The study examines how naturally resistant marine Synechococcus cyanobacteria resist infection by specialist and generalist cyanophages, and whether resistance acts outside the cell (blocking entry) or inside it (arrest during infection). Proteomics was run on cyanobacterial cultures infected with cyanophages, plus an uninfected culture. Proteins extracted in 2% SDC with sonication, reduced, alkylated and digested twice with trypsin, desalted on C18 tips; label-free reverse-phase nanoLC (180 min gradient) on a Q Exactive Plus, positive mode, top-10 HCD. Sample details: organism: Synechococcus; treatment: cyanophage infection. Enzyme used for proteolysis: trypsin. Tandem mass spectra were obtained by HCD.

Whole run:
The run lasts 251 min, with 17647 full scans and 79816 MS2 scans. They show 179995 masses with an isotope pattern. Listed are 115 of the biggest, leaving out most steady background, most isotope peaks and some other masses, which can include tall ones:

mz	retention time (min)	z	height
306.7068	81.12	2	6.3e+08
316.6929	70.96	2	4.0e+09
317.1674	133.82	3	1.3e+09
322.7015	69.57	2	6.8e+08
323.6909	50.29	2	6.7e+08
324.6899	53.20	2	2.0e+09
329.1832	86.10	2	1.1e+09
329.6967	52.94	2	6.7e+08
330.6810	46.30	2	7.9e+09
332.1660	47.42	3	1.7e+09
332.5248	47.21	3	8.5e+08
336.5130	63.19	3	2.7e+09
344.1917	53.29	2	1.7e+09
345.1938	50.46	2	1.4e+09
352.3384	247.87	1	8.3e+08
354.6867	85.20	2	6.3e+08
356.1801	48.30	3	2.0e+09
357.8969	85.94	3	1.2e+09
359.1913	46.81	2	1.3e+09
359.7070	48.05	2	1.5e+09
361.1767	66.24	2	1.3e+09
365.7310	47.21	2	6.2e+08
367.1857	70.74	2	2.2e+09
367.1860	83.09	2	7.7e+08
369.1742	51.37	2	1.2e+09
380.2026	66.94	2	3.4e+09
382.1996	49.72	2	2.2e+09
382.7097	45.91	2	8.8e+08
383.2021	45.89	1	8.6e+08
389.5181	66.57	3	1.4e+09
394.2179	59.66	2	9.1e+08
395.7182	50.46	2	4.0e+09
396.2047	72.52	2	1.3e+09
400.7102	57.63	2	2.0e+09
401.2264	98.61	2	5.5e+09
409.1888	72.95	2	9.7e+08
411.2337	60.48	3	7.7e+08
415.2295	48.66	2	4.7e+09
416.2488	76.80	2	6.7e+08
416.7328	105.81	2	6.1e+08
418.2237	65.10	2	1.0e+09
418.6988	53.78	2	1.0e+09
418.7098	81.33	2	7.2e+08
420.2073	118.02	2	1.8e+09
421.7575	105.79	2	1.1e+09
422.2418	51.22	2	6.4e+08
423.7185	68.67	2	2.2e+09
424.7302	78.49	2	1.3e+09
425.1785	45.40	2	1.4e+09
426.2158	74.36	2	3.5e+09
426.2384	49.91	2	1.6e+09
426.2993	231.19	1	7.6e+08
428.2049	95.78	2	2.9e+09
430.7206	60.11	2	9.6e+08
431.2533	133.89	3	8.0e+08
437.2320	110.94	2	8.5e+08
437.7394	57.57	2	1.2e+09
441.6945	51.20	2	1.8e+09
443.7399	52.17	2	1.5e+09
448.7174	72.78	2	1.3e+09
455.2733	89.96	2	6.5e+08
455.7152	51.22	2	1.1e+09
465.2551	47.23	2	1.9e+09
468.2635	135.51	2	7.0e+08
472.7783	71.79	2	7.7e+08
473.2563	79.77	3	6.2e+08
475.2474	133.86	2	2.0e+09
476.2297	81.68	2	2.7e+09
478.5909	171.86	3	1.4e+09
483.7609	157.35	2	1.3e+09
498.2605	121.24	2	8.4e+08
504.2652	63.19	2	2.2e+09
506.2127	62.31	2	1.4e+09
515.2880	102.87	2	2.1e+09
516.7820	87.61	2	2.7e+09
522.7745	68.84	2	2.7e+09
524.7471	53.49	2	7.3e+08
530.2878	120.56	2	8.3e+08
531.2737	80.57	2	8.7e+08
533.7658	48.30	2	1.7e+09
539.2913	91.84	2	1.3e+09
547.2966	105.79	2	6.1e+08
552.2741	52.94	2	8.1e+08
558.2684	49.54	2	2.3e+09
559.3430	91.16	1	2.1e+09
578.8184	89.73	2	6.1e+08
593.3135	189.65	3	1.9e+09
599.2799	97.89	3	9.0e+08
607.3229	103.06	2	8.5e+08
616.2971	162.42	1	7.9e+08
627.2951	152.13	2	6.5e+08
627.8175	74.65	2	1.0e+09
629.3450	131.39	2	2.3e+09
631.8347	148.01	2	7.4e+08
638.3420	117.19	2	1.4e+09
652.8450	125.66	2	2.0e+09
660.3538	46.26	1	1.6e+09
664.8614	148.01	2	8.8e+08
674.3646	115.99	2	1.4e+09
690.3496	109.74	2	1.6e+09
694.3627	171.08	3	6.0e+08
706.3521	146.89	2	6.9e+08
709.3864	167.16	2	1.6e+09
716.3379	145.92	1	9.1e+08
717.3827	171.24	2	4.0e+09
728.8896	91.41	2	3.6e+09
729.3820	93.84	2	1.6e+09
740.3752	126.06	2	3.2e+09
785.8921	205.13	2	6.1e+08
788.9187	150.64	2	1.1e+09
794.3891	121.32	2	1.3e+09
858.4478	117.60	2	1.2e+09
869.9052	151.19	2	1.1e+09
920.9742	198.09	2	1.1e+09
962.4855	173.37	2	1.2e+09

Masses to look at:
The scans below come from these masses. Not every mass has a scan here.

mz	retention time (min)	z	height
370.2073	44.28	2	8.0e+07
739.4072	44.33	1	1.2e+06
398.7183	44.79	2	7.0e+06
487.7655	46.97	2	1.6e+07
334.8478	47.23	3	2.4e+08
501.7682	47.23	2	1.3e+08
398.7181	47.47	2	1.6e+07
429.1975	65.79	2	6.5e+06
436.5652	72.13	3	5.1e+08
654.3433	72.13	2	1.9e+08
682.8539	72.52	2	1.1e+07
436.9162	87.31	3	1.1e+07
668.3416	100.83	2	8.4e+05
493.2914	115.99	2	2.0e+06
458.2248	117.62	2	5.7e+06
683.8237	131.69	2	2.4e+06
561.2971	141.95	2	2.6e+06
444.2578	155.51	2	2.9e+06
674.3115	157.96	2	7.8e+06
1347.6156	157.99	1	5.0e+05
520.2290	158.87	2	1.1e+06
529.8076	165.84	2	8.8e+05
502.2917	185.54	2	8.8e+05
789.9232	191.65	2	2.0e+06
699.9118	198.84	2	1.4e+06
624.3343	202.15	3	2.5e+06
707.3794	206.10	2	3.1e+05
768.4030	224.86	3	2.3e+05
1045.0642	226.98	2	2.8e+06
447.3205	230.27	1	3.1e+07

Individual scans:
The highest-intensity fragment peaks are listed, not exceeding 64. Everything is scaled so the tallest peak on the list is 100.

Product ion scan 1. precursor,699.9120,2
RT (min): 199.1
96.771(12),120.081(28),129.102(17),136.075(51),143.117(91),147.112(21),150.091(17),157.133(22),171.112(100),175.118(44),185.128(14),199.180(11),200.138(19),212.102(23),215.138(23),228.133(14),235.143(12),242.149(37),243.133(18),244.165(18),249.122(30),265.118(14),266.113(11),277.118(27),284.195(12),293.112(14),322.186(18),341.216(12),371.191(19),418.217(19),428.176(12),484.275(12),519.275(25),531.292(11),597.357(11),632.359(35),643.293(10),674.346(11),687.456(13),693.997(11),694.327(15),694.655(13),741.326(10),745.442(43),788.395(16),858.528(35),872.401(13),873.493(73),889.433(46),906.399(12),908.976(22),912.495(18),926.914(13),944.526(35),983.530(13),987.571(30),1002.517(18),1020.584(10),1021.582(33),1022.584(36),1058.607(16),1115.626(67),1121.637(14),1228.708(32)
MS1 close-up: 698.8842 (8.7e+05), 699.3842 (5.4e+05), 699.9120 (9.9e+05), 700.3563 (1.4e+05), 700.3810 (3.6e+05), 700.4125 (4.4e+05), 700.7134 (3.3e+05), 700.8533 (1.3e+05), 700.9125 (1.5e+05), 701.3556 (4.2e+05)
Assigned peaks: 147.112 y1 +K, 519.275 y5, 632.359 y6 +L, 745.442 y7 +I, 858.528 y8 +L, 987.571 y9 +E, 1058.607 y10 +A, 1115.626 y11 +G, 1228.708 y12 +L, 171.112 b2 +AV, 284.195 b3 +L, 341.216 b4 +G, 129.102 y1-H2O, 200.138 y2-H2O, 143.117 a2, 242.149 internal LGA, 371.191 internal LGAE
Rank 1: AVLGAELILTEAAK (0.99)

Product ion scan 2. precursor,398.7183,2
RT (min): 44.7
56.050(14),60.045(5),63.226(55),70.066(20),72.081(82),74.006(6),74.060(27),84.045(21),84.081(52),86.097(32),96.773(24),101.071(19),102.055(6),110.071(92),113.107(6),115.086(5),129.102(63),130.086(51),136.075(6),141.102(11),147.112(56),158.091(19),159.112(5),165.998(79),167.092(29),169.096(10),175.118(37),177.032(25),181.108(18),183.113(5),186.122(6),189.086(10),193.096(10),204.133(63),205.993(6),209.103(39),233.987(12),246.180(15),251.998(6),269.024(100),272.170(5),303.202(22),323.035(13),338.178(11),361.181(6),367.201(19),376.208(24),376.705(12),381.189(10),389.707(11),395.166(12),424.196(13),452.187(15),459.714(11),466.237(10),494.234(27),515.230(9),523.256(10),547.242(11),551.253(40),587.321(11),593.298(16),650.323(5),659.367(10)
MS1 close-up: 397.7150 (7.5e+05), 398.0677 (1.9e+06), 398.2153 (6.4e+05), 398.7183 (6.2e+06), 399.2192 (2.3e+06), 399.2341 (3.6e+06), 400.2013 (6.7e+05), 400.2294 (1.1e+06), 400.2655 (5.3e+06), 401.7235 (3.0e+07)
Assigned peaks: 147.112 y1 +K, 246.180 y2 +V, 659.367 y6, 209.103 b2 +HA, 452.187 b4 +D(cam)A, 551.253 b5 +V, 650.323 b6 +V, 129.102 y1-H2O, 130.086 y1-NH3, 181.108 a2, 523.256 a5, 72.081 V immonium, 84.081 K-NH3 immonium, 110.071 H immonium
Rank 1: HAD(cam)AVVK (0.60); another sequence or form (0.40)

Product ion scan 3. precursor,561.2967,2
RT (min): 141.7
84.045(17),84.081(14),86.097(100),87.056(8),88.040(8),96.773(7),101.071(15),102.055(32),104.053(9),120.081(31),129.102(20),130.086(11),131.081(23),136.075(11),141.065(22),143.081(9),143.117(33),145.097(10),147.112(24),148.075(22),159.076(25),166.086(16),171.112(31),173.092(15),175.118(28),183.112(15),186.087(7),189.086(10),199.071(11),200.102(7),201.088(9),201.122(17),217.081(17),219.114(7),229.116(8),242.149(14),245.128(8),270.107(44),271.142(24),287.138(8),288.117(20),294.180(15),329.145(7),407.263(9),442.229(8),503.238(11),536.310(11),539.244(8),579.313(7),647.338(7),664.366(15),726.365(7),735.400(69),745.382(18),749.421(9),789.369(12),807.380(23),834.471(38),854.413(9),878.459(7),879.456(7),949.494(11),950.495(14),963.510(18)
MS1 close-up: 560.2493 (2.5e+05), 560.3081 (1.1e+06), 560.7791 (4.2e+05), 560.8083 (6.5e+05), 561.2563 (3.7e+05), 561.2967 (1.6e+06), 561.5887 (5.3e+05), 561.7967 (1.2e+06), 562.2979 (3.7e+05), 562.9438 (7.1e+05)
Assigned peaks: 147.112 y1 +K, 294.180 y2 +F, 407.263 y3 +L, 536.310 y4 +E, 664.366 y5 +Q, 735.400 y6 +A, 834.471 y7 +V, 963.510 y8 +E, 159.076 b2 +AS, 288.117 b3 +E, 129.102 y1-H2O, 130.086 y1-NH3, 647.338 y5-NH3, 141.065 b2-H2O, 270.107 b3-H2O, 131.081 a2, 189.086 internal SE-CO, 199.071 internal SE-H2O, 200.102 internal AQ, 201.122 internal EV-CO, 217.081 internal SE, 229.116 internal EV, 329.145 internal AQE, 84.045 E-H2O immonium, 84.081 K-NH3 immonium, 86.097 L/I immonium, 101.071 Q immonium, 102.055 E immonium, 120.081 F immonium
Rank 1: ASEVAQELFK (0.99)
Looks chimeric with: VAAEAVLSMTK, charge 2, m/z 560.31; its peaks: 171.112 b2, 242.149 b3, 442.229 b5, 579.313 y5, 749.421 y7, 878.459 y8, 949.494 y9

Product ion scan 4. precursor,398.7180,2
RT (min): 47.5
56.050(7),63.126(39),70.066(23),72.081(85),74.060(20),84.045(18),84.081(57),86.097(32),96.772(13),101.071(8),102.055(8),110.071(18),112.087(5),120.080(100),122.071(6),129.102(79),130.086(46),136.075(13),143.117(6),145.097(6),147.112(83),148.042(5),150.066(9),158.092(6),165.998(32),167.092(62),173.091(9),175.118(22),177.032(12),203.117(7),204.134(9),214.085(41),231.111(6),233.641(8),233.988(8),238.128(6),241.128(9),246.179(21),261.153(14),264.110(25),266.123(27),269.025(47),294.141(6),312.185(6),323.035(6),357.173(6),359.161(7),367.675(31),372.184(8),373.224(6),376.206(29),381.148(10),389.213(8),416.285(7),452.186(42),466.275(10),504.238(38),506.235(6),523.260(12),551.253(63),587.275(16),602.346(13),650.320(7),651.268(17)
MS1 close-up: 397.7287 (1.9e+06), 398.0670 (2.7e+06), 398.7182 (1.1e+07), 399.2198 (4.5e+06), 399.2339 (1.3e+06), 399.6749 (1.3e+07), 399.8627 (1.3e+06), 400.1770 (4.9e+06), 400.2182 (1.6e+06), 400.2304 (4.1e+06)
Assigned peaks: 147.112 y1 +K, 246.179 y2 +V, 416.285 y4 +AV, 602.346 y6 +AD, 266.123 b2 +H(cam)A, 381.148 b3 +D, 452.186 b4 +A, 551.253 b5 +V, 650.320 b6 +V, 129.102 y1-H2O, 130.086 y1-NH3, 167.092 a1, 238.128 a2, 523.260 a5, 357.173 internal ADAV, 72.081 V immonium, 84.081 K-NH3 immonium, 110.071 H immonium
Rank 1: H(cam)ADAVVK (0.55); (cam)-HADAVVK (0.35)
The doubt is over which residue is modified.

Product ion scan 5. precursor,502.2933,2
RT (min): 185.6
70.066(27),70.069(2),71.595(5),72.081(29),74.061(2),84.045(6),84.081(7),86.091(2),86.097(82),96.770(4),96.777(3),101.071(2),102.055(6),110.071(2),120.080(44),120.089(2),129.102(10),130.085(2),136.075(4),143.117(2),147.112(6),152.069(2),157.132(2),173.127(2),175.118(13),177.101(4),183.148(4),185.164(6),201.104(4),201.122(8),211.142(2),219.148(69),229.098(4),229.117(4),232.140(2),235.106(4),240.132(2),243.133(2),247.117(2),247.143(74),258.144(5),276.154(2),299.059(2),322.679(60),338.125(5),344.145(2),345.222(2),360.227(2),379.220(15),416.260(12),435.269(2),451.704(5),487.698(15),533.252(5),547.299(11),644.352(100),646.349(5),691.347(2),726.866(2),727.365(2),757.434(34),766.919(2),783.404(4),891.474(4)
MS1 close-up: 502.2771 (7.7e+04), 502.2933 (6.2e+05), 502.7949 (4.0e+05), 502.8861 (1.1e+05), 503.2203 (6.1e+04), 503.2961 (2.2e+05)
Assigned peaks: 175.118 y1 +R, 232.140 y2 +G, 345.222 y3 +I, 416.260 y4 +A, 547.299 y5 +M, 644.352 y6 +P, 322.679 y6++, 757.434 y7 +L, 379.220 y7++, 247.143 b2 +FV, 360.227 b3 +L, 219.148 a2, 183.148 internal LP-CO, 201.104 internal PM-CO, 211.142 internal LP, 229.098 internal PM, 70.066 P immonium, 72.081 V immonium, 86.097 L/I immonium, 120.080 F immonium
Rank 1: FVLPMAIGR (0.99)

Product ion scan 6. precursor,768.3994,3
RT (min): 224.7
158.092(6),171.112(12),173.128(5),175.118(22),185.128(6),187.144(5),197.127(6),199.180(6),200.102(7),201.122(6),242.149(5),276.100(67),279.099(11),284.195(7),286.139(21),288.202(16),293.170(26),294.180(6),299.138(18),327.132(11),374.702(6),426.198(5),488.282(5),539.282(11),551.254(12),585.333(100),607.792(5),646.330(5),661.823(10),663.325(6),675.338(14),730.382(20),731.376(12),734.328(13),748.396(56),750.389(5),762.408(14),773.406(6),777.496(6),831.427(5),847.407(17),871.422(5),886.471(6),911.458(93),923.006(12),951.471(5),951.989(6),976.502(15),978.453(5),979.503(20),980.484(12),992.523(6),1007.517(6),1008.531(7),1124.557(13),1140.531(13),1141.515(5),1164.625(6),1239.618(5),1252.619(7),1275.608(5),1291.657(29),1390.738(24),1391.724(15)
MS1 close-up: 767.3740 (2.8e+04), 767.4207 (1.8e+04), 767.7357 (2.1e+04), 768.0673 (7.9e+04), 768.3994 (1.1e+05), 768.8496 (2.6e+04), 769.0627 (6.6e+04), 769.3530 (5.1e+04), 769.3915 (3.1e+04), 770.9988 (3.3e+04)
Assigned peaks: 175.118 y1 +R, 288.202 y2 +I, 488.282 y4 +AE, 585.333 y5 +P, 293.170 y5++, 748.396 y6 +Y, 374.702 y6++, 911.458 y7 +Y, 1124.557 y10 +GGV, 951.989 y18++, 1008.531 y19++ +I, 286.139 b3 +GDL, 1291.657 b14, 646.330 b14++, 1390.738 b15 +V, 158.092 y1-NH3, 730.382 y6-H2O, 731.376 y6-NH3, 992.523 y8-H2O, 171.112 internal IG, 185.128 internal AL, 242.149 internal IGA, 284.195 internal LIG, 299.138 internal YY-CO, 327.132 internal YY, 426.198 internal VYY
Rank 1: GDLIGALHTLADGGVYYPAEIR via the M+2 peak (0.99)

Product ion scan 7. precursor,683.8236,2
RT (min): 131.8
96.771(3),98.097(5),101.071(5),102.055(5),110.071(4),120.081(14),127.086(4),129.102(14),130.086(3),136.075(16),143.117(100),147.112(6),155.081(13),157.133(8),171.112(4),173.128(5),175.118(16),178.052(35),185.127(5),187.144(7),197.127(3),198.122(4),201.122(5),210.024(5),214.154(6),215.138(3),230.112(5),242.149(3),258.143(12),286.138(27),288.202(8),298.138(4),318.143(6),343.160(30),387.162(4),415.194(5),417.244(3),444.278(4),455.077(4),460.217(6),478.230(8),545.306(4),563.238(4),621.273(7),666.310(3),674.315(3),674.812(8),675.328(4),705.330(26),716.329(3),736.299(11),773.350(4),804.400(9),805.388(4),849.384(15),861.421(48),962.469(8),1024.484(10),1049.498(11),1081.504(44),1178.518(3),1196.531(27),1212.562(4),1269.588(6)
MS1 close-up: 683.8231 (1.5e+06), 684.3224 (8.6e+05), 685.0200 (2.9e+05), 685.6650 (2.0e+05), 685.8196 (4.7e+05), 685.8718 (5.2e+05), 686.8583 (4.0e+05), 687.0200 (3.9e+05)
Assigned peaks: 175.118 y1 +R, 288.202 y2 +L, 417.244 y3 +E, 545.306 y4 +Q, 705.330 y5 +C(cam), 804.400 y6 +V, 861.421 y7 +G, 1024.484 y8 +Y, 1081.504 y9 +G, 1196.531 y10 +D, 171.112 b1 +(cam)-L, 286.138 b2 +D, 343.160 b3 +G, 563.238 b5 +YG, 1178.518 y10-H2O, 143.117 a1, 258.143 a2, 674.812 p-H2O++, 101.071 Q immonium, 102.055 E immonium, 136.075 Y immonium
Rank 1: (cam)-LDGYGVC(cam)QELR (0.80); another sequence or form (0.20)

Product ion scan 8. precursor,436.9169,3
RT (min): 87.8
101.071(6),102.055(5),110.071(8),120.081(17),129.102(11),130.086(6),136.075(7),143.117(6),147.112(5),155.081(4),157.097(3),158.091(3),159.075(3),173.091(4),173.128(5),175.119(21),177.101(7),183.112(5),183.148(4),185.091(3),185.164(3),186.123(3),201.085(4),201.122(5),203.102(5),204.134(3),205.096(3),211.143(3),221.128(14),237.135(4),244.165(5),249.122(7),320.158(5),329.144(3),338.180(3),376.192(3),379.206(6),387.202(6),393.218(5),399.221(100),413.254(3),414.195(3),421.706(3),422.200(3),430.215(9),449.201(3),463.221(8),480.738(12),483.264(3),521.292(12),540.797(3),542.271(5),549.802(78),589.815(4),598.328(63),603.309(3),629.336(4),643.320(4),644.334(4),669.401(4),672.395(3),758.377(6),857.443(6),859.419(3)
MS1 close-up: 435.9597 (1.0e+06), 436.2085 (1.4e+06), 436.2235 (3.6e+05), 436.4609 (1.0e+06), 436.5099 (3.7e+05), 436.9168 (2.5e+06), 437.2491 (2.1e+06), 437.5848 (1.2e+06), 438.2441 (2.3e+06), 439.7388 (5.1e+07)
Assigned peaks: 175.119 y1 +R, 669.401 y6, 413.254 y7++ +R, 521.292 y9++ +SE, 549.802 y10++ +G, 598.328 y11++ +P, 399.221 y11+++, 211.143 b2 +LP, 158.091 y1-NH3, 540.797 y10-H2O++, 589.815 y11-NH3++, 183.148 a2, 101.071 Q immonium, 102.055 E immonium
Rank 1: LPGSERPLVGQR (0.99)

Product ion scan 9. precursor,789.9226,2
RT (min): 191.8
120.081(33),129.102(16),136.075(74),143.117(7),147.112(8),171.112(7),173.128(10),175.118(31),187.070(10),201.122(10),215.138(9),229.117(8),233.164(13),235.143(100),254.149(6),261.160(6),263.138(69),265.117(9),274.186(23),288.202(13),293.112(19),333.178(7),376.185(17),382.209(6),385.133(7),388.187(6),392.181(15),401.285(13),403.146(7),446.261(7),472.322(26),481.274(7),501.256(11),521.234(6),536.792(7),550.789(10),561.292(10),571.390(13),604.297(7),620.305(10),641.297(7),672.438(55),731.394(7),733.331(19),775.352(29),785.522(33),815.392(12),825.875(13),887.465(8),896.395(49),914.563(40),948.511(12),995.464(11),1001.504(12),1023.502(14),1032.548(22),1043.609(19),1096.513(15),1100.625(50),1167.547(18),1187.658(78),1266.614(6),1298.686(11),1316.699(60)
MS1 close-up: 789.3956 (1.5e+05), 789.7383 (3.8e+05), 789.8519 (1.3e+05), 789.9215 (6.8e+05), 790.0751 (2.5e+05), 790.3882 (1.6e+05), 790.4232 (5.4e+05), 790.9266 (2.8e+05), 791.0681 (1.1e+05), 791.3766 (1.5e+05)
Assigned peaks: 175.118 y1 +R, 288.202 y2 +L, 401.285 y3 +L, 472.322 y4 +A, 571.390 y5 +V, 672.438 y6 +T, 785.522 y7 +I, 914.563 y8 +E, 1043.609 y9 +E, 1100.625 y10 +G, 1187.658 y11 +S, 1316.699 y12 +E, 263.138 b2 +VY, 392.181 b3 +E, 1298.686 y12-H2O, 235.143 a2, 143.117 internal VA-CO, 171.112 internal VA, 173.128 internal TV-CO, 187.070 internal GE, 201.122 internal TV, 215.138 internal IT, 265.117 internal YE-CO, 293.112 internal YE, 403.146 internal ESGE, 136.075 Y immonium
Rank 1: VYESGEEITVALLR (0.99)

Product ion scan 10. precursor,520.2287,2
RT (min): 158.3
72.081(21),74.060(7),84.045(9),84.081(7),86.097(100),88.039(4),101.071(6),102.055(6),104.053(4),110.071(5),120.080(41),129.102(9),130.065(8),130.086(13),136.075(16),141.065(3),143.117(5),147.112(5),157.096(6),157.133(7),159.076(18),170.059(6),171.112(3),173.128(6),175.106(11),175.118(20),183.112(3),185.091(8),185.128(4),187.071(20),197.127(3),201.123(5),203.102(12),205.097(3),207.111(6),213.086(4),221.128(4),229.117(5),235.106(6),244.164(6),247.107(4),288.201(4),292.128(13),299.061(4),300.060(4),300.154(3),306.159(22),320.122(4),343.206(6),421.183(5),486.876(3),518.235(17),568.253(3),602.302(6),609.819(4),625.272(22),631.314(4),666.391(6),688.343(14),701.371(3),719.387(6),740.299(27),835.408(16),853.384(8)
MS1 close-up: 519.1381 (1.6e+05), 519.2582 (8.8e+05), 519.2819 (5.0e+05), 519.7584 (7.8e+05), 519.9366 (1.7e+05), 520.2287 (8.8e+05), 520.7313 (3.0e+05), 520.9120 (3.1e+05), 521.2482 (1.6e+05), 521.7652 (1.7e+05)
Assigned peaks: 175.118 y1 +R, 421.183 y3 +MD, 568.253 y4 +F, 625.272 y5 +G, 740.299 y6 +D, 853.384 y7 +L, 187.071 b2 +DA, 300.154 b3 +L, 88.039 a1, 159.076 a2, 157.133 internal AL-CO, 185.128 internal AL, 201.123 internal LD-CO, 205.097 internal GF, 229.117 internal LD, 320.122 internal DGF, 86.097 L/I immonium, 104.053 M immonium, 120.080 F immonium
Rank 1: DALDGFMDR (0.99)

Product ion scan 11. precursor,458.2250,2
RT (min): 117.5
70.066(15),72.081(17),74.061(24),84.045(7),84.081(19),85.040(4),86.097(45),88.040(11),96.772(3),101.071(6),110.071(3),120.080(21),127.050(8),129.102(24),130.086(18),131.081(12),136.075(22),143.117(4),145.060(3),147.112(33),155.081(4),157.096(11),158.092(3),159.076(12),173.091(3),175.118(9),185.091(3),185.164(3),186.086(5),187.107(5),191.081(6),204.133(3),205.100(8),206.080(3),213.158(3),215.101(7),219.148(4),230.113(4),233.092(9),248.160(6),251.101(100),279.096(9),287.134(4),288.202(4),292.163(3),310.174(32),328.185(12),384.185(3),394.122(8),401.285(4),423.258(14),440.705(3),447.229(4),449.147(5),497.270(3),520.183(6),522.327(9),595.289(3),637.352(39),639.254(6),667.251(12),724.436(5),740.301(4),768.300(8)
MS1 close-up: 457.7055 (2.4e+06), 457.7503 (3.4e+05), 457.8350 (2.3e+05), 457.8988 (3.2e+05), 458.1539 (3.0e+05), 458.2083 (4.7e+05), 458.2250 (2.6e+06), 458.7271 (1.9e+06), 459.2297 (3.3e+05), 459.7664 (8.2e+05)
Assigned peaks: 147.112 y1 +K, 310.174 y2 +Y, 423.258 y3 +I, 522.327 y4 +V, 637.352 y5 +D, 279.096 b2 +DY, 394.122 b3 +D, 129.102 y1-H2O, 130.086 y1-NH3, 292.163 y2-H2O, 88.040 a1, 251.101 a2, 185.164 internal VI-CO, 187.107 internal DV-CO, 213.158 internal VI, 215.101 internal DV, 328.185 internal DVI, 72.081 V immonium, 84.081 K-NH3 immonium, 86.097 L/I immonium, 136.075 Y immonium
Rank 1: DYDVIYK (0.99)

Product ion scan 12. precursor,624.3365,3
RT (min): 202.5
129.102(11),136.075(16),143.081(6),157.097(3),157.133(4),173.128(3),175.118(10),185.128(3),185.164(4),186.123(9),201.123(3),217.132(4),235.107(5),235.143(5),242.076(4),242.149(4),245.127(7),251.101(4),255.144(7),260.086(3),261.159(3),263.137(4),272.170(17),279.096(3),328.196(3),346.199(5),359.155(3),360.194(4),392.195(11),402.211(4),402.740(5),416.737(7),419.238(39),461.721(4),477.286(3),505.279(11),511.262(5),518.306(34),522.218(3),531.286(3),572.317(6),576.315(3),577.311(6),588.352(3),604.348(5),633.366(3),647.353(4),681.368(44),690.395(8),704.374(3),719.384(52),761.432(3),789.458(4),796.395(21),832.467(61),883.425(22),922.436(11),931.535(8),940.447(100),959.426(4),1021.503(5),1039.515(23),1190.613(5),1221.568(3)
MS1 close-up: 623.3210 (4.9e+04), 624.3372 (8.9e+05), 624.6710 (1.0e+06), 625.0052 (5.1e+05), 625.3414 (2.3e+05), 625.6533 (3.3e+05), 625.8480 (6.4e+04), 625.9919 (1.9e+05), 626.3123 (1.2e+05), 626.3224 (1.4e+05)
Assigned peaks: 175.118 y1 +R, 272.170 y2 +P, 419.238 y3 +F, 518.306 y4 +V, 681.368 y5 +Y, 796.395 y6 +D, 883.425 y7 +S, 940.447 y8 +G, 1039.515 y9 +V, 143.081 b2 +AA, 328.196 b4 +GK, 572.317 b6 +PF, 719.384 b7 +F, 360.194 b7++, 832.467 b8 +L, 416.737 b8++, 931.535 b9 +V, 1190.613 b12 +GSD, 255.144 y2-NH3, 402.211 y3-NH3, 922.436 y8-H2O, 461.721 y8-H2O++, 1021.503 y9-H2O, 129.102 internal VG-CO, 157.097 internal VG, 186.123 internal GK, 217.132 internal PF-CO, 235.143 internal YV-CO, 242.076 internal GSD-H2O, 245.127 internal PF, 251.101 internal DY-CO, 260.086 internal GSD, 261.159 internal FL, 263.137 internal YV, 279.096 internal DY, 359.155 internal VGSD, 392.195 internal PFF, 505.279 internal PFFL, 604.348 internal PFFLV, 136.075 Y immonium
Rank 1: AAGKPFFLVGSDYVFPR (0.90)

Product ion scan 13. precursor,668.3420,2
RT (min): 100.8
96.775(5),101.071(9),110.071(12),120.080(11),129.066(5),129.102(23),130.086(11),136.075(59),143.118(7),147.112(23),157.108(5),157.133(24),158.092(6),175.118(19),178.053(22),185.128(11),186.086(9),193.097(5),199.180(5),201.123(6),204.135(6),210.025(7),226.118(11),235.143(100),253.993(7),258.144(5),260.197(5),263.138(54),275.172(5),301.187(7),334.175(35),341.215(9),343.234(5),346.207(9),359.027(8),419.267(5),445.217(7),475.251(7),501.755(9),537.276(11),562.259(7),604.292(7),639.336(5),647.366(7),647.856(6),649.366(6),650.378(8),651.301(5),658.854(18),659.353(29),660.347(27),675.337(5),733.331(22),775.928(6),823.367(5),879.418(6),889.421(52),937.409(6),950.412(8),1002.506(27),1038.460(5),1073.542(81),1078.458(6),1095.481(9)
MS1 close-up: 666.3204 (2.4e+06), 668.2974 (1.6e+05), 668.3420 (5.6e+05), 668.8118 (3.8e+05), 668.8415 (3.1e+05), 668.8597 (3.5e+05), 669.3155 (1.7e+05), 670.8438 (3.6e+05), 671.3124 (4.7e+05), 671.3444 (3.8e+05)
Assigned peaks: 147.112 y1 +K, 275.172 y2 +Q, 346.207 y3 +A, 475.251 y4 +E, 604.292 y5 +E, 733.331 y6 +E, 889.421 y7 +K(fo), 445.217 y7++, 1002.506 y8 +I, 501.755 y8++, 1073.542 y9 +A, 537.276 y9++, 263.138 b2 +YV, 334.175 b3 +A, 129.102 y1-H2O, 130.086 y1-NH3, 258.144 y2-NH3, 235.143 a2, 157.133 internal AI-CO, 185.128 internal AI, 341.215 internal AIK(fo), 101.071 Q immonium, 136.075 Y immonium
Rank 1: YVAIK(fo)EEEAQK (0.90)

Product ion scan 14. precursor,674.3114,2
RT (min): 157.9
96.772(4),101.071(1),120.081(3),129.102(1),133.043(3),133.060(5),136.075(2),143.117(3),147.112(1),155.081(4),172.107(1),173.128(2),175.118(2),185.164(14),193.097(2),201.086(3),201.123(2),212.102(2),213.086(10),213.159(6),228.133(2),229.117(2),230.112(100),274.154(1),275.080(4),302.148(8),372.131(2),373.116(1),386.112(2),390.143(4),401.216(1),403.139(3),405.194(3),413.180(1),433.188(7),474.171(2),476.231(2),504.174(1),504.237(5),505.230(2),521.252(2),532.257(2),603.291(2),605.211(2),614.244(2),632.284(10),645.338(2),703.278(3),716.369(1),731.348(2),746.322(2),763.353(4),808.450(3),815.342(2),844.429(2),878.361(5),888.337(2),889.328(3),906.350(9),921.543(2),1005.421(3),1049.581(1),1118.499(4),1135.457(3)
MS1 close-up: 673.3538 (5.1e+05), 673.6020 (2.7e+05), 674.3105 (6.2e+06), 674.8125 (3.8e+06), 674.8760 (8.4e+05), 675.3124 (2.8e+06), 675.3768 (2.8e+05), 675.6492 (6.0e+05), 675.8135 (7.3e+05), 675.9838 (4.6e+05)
Assigned peaks: 133.060 y1 +N, 230.112 y2 +P, 390.143 y3 +C(cam), 703.278 y7, 1135.457 y11, 213.159 b2 +VI, 645.338 b6, 716.369 b7 +A, 844.429 b8 +Q, 1118.499 b11 +GGC(cam), 212.102 y2-H2O, 213.086 y2-NH3, 372.131 y3-H2O, 373.116 y3-NH3, 185.164 a2, 155.081 internal PG, 275.080 internal GGC(cam), 302.148 internal PGF, 403.139 internal QGGC(cam), 433.188 internal PGFM, 632.284 internal PGFMAQ, 101.071 Q immonium, 120.081 F immonium, 133.043 C(cam) immonium
Rank 1: VIPGFMAQGGC(cam)PN (0.99)

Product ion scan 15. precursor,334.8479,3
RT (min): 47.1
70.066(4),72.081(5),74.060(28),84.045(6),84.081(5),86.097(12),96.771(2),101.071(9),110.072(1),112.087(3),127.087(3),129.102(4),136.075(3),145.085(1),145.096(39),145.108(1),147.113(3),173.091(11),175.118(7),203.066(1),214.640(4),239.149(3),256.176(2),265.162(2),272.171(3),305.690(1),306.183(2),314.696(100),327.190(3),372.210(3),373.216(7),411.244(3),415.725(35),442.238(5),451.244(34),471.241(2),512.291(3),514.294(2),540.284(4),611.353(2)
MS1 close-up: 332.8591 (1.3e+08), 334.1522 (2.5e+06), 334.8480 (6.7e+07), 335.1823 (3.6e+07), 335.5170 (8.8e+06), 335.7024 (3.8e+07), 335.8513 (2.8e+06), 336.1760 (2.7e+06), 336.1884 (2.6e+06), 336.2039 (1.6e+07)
Assigned peaks: 175.118 y1 +R, 373.216 y3 +PT, 265.162 y4++ +R, 314.696 y5++ +V, 372.210 y6++ +D, 415.725 y7++ +S, 451.244 y8++ +A, 173.091 b2 +TA, 512.291 y4-NH3, 611.353 y5-NH3, 305.690 y5-H2O++, 306.183 y5-NH3++, 442.238 y8-H2O++, 74.060 a1, 145.096 a2, 203.066 internal SD, 256.176 internal VR, 70.066 P immonium, 72.081 V immonium, 112.087 R-NH3 immonium
Rank 1: TASDVRPTR (0.99)

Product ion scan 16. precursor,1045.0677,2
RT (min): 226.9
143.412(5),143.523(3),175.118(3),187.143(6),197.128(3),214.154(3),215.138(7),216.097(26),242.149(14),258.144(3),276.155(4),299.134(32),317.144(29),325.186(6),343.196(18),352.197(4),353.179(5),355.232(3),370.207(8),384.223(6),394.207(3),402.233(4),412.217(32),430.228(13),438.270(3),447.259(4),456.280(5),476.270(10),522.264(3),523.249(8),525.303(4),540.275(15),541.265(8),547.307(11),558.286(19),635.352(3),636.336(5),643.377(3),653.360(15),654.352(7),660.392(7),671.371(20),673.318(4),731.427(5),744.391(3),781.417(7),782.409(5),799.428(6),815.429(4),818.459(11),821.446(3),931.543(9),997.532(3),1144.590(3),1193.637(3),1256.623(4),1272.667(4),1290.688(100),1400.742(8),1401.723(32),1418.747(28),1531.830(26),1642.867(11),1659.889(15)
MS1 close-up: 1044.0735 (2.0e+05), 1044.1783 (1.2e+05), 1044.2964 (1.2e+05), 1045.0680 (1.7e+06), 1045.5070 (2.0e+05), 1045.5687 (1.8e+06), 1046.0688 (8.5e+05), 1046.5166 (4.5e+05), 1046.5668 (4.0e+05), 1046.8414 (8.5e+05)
Assigned peaks: 276.155 y2 +EK, 476.270 y4 +SI, 547.307 y5 +A, 660.392 y6 +L, 731.427 y7 +A, 818.459 y8 +S, 931.543 y9 +I, 1193.637 y11 +FD, 1290.688 y12 +P, 1418.747 y13 +Q, 1531.830 y14 +I, 1659.889 y15 +Q, 216.097 b2 +SQ, 317.144 b3 +T, 430.228 b4 +I, 558.286 b5 +Q, 671.371 b6 +I, 799.428 b7 +Q, 258.144 y2-H2O, 1272.667 y12-H2O, 1400.742 y13-H2O, 1401.723 y13-NH3, 1642.867 y15-NH3, 821.446 y15-H2O++, 299.134 b3-H2O, 412.217 b4-H2O, 540.275 b5-H2O, 541.265 b5-NH3, 653.360 b6-H2O, 781.417 b7-H2O, 782.409 b7-NH3, 402.233 a4, 643.377 a6, 187.143 internal TI-CO, 197.128 internal TI-H2O, 214.154 internal IQ-CO, 215.138 internal TI, 242.149 internal IQ, 325.186 internal QTI-H2O, 343.196 internal QTI, 355.232 internal IQI, 370.207 internal QIQ, 456.280 internal TIQI
Rank 1: SQTIQIQPFDISALASIEK (0.99)

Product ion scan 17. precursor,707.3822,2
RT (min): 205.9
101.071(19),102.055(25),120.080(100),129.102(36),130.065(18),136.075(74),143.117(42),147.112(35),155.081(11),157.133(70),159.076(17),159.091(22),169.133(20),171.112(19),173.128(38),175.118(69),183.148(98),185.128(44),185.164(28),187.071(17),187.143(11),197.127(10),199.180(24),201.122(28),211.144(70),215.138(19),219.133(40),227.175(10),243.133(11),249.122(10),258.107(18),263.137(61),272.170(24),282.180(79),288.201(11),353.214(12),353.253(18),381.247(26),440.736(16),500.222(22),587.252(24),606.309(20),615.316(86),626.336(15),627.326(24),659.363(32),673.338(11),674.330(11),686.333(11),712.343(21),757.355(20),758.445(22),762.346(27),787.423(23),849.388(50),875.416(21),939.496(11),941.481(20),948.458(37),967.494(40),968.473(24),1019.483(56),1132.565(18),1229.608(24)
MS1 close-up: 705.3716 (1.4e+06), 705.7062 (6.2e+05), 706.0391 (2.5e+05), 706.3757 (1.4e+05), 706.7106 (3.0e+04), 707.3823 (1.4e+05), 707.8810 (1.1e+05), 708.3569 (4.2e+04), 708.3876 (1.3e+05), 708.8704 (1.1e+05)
Assigned peaks: 263.137 y2 +PF, 762.346 y7, 849.388 y8 +S, 948.458 y9 +V, 1019.483 y10 +A, 1132.565 y11 +L, 1229.608 y12 +P, 615.316 y12++, 185.128 b2 +AI, 282.180 b3 +P, 606.309 y12-H2O++, 157.133 a2, 381.247 internal PLAV, 120.080 F immonium
Rank 1: AIPLAVSGAFHSPF (0.99)

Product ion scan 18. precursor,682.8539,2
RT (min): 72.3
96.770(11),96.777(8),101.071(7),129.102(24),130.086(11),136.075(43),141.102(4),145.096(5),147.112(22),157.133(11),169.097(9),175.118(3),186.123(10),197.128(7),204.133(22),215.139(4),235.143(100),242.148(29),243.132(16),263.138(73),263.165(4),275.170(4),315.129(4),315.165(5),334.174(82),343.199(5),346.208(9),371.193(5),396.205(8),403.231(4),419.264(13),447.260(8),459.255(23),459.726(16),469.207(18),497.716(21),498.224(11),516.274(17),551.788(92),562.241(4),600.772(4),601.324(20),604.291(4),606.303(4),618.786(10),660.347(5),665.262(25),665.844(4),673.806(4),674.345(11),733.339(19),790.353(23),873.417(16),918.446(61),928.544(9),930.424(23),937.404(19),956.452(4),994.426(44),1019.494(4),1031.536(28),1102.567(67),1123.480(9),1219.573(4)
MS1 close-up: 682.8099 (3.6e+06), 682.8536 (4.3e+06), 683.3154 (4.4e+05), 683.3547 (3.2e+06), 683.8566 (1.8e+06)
Assigned peaks: 147.112 y1 +K, 275.170 y2 +Q, 346.208 y3 +A, 604.291 y5 +EE, 733.339 y6 +E, 918.446 y7 +K(cam), 459.726 y7++, 1031.536 y8 +I, 516.274 y8++, 1102.567 y9 +A, 551.788 y9++, 601.324 y10++ +V, 263.138 b2 +YV, 334.174 b3 +A, 447.260 b4 +I, 1019.494 b8, 129.102 y1-H2O, 130.086 y1-NH3, 235.143 a2, 419.264 a4, 674.345 p-NH3++, 315.165 internal K(cam)E, 101.071 Q immonium, 136.075 Y immonium
Rank 1: YVAIK(cam)EEEAQK (0.50); YVAIKE(cam)EEAQK (0.25); another sequence or form (0.25)
The doubt is over which residue is modified.

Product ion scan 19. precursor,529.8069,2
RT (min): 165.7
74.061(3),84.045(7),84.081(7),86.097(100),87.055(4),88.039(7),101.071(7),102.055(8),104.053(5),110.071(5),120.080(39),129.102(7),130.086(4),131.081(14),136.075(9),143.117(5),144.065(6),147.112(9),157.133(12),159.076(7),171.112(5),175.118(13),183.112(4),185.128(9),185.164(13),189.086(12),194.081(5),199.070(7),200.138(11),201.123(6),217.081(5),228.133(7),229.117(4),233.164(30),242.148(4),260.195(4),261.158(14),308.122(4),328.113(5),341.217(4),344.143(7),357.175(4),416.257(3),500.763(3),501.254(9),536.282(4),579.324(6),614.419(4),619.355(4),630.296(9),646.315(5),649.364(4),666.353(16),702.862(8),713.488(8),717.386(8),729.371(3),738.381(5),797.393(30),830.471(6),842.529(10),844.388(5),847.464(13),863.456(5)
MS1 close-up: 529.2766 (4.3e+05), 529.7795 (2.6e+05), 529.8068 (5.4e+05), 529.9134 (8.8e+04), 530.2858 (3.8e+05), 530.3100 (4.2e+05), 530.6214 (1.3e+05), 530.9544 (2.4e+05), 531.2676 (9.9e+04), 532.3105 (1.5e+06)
Assigned peaks: 147.112 y1 +K, 260.195 y2 +L, 614.419 y5 +QLL, 713.488 y6 +V, 842.529 y7 +E, 217.081 b2 +DT, 129.102 y1-H2O, 130.086 y1-NH3, 199.070 b2-H2O, 328.113 b3-H2O, 88.039 a1, 189.086 a2, 341.217 internal VQL, 357.175 internal EVQ, 74.061 T immonium, 84.045 E-H2O immonium, 84.081 K-NH3 immonium, 86.097 L/I immonium, 101.071 Q immonium, 102.055 E immonium
Rank 1: DTEVQLLLK (0.99)
Looks chimeric with: FLMSYAGLR, charge 2, m/z 529.28; its peaks: 175.118 y1, 261.158 b2, 416.257 y4, 579.324 y5, 666.353 y6, 797.393 y7

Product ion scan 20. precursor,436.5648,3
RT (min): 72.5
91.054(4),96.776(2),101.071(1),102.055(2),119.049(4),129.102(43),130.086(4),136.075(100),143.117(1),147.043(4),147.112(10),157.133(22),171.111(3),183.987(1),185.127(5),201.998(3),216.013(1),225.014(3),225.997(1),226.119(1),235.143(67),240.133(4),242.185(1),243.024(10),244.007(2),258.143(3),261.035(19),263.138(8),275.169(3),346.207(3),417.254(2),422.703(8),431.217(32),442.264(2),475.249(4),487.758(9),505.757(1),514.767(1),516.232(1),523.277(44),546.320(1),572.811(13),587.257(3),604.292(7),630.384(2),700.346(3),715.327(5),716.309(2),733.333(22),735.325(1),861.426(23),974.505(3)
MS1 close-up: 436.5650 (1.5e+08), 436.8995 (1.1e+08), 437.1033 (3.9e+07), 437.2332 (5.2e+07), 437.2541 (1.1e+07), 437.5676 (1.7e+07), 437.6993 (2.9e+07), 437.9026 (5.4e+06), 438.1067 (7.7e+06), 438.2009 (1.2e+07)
Compared with scan 13, the neutral mass is about 28.00 Da lighter. Shared peaks include scan 13's b2, y1, y2, y3, y4, y5 and y6. Moved by the same mass, divided by the ion's charge: scan 13's y7 to 861.426, y7++ to 431.217, y8 to 974.505, y8++ to 487.758, y9++ to 523.277.
Assigned peaks: 147.112 y1 +K, 275.169 y2 +Q, 346.207 y3 +A, 475.249 y4 +E, 604.292 y5 +E, 733.333 y6 +E, 861.426 y7 +K, 431.217 y7++, 974.505 y8 +I, 487.758 y8++, 523.277 y9++ +A, 572.811 y10++ +V, 263.138 b2 +YV, 129.102 y1-H2O, 130.086 y1-NH3, 258.143 y2-NH3, 715.327 y6-H2O, 716.309 y6-NH3, 422.703 y7-NH3++, 514.767 y9-NH3++, 235.143 a2, 143.117 internal VA-CO, 157.133 internal AI-CO, 171.111 internal VA, 185.127 internal AI, 242.185 internal IK, 442.264 internal AIKE, 101.071 Q immonium, 102.055 E immonium, 136.075 Y immonium
Rank 1: YVAIKEEEAQK (0.99)

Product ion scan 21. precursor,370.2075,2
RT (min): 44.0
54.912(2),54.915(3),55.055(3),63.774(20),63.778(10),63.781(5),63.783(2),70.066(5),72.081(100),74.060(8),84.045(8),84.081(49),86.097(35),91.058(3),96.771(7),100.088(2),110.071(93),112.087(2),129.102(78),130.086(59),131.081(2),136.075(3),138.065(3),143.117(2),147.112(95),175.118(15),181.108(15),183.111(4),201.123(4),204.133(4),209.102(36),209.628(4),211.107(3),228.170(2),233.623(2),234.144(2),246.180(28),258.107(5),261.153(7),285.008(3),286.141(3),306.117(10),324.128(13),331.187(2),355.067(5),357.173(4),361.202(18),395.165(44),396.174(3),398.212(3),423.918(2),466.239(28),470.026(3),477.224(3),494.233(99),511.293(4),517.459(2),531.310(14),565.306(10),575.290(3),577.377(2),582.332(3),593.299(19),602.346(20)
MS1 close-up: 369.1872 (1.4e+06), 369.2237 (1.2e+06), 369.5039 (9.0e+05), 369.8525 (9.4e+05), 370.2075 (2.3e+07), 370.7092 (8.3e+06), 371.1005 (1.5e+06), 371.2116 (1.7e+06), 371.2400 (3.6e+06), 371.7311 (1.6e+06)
Assigned peaks: 147.112 y1 +K, 246.180 y2 +V, 531.310 y5 +DAV, 602.346 y6 +A, 209.102 b2 +HA, 324.128 b3 +D, 395.165 b4 +A, 494.233 b5 +V, 593.299 b6 +V, 129.102 y1-H2O, 130.086 y1-NH3, 228.170 y2-H2O, 306.117 b3-H2O, 575.290 b6-H2O, 181.108 a2, 466.239 a5, 565.306 a6, 361.202 p-H2O++, 258.107 internal ADA, 357.173 internal ADAV, 72.081 V immonium, 84.081 K-NH3 immonium, 110.071 H immonium
Rank 1: HADAVVK (0.99)

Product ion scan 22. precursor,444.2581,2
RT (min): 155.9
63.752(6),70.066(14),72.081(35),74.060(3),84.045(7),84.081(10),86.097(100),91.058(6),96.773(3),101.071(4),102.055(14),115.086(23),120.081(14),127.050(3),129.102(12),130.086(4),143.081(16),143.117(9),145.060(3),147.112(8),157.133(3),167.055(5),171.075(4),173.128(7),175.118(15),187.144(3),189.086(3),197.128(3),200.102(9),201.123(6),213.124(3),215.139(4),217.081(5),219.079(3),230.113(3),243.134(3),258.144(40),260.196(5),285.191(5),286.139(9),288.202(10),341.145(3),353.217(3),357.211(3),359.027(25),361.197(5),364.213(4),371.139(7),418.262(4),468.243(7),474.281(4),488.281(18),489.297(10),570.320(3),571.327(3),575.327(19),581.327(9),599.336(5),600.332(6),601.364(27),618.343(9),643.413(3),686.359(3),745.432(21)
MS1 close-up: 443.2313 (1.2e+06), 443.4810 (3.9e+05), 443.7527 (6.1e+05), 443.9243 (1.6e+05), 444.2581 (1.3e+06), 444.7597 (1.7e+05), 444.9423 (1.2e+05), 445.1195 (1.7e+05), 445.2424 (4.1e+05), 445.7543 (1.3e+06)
Assigned peaks: 175.118 y1 +R, 361.197 y2 +W, 474.281 y3 +L, 575.327 y4 +T, 745.432 y6 +GL, 143.081 b2 +AA, 200.102 b3 +G, 364.213 y6-H2O++, 115.086 a2, 74.060 T immonium, 86.097 L/I immonium
Rank 1: AAGLTLWR (0.99)

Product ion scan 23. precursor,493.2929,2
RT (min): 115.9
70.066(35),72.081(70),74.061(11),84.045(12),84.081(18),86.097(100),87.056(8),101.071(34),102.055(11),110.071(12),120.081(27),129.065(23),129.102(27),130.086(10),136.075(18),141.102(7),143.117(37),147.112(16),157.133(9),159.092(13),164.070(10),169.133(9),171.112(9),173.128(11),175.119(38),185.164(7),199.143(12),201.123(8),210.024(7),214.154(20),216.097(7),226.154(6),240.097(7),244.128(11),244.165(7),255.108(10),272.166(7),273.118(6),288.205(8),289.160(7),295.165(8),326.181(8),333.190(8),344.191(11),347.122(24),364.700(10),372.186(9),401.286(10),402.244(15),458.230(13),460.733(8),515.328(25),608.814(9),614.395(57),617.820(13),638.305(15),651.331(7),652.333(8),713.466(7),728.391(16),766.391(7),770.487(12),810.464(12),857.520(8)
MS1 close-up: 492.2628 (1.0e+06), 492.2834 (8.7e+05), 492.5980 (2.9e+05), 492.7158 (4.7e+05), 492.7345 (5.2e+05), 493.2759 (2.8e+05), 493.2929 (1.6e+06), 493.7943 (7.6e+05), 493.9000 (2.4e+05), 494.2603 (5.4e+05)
Assigned peaks: 175.119 y1 +R, 289.160 y2 +N, 402.244 y3 +L, 515.328 y4 +L, 614.395 y5 +V, 713.466 y6 +V, 770.487 y7 +G, 857.520 y8 +S, 129.065 b2 +GA, 216.097 b3 +S, 273.118 b4 +G, 372.186 b5 +V, 255.108 b4-H2O, 101.071 a2, 344.191 a5, 199.143 internal VV, 244.128 internal SGV, 72.081 V immonium, 86.097 L/I immonium, 87.056 N immonium
Rank 1: GASGVVLLNR (0.99)

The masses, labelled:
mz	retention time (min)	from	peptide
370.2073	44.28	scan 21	HADAVVK
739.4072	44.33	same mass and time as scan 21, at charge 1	HADAVVK
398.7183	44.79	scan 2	HAD(cam)AVVK (uncertain)
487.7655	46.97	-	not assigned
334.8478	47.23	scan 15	TASDVRPTR
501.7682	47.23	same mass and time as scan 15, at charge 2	TASDVRPTR
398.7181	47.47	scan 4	H(cam)ADAVVK (site uncertain)
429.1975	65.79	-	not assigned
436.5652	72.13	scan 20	YVAIKEEEAQK
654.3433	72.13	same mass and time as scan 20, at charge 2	YVAIKEEEAQK
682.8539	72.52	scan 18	YVAIK(cam)EEEAQK (only a guess)
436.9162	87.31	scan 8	LPGSERPLVGQR
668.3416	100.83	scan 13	YVAIK(fo)EEEAQK
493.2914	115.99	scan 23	GASGVVLLNR
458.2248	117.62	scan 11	DYDVIYK
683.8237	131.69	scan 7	(cam)-LDGYGVC(cam)QELR (uncertain)
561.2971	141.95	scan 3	ASEVAQELFK
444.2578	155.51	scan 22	AAGLTLWR
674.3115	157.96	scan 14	VIPGFMAQGGC(cam)PN
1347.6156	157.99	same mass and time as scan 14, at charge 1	VIPGFMAQGGC(cam)PN
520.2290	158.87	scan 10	DALDGFMDR
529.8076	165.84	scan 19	DTEVQLLLK
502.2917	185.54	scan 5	FVLPMAIGR
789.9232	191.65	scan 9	VYESGEEITVALLR
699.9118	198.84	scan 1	AVLGAELILTEAAK
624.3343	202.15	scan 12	AAGKPFFLVGSDYVFPR
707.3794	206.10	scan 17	AIPLAVSGAFHSPF
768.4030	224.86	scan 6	GDLIGALHTLADGGVYYPAEIR via the M+2 peak
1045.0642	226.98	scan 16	SQTIQIQPFDISALASIEK
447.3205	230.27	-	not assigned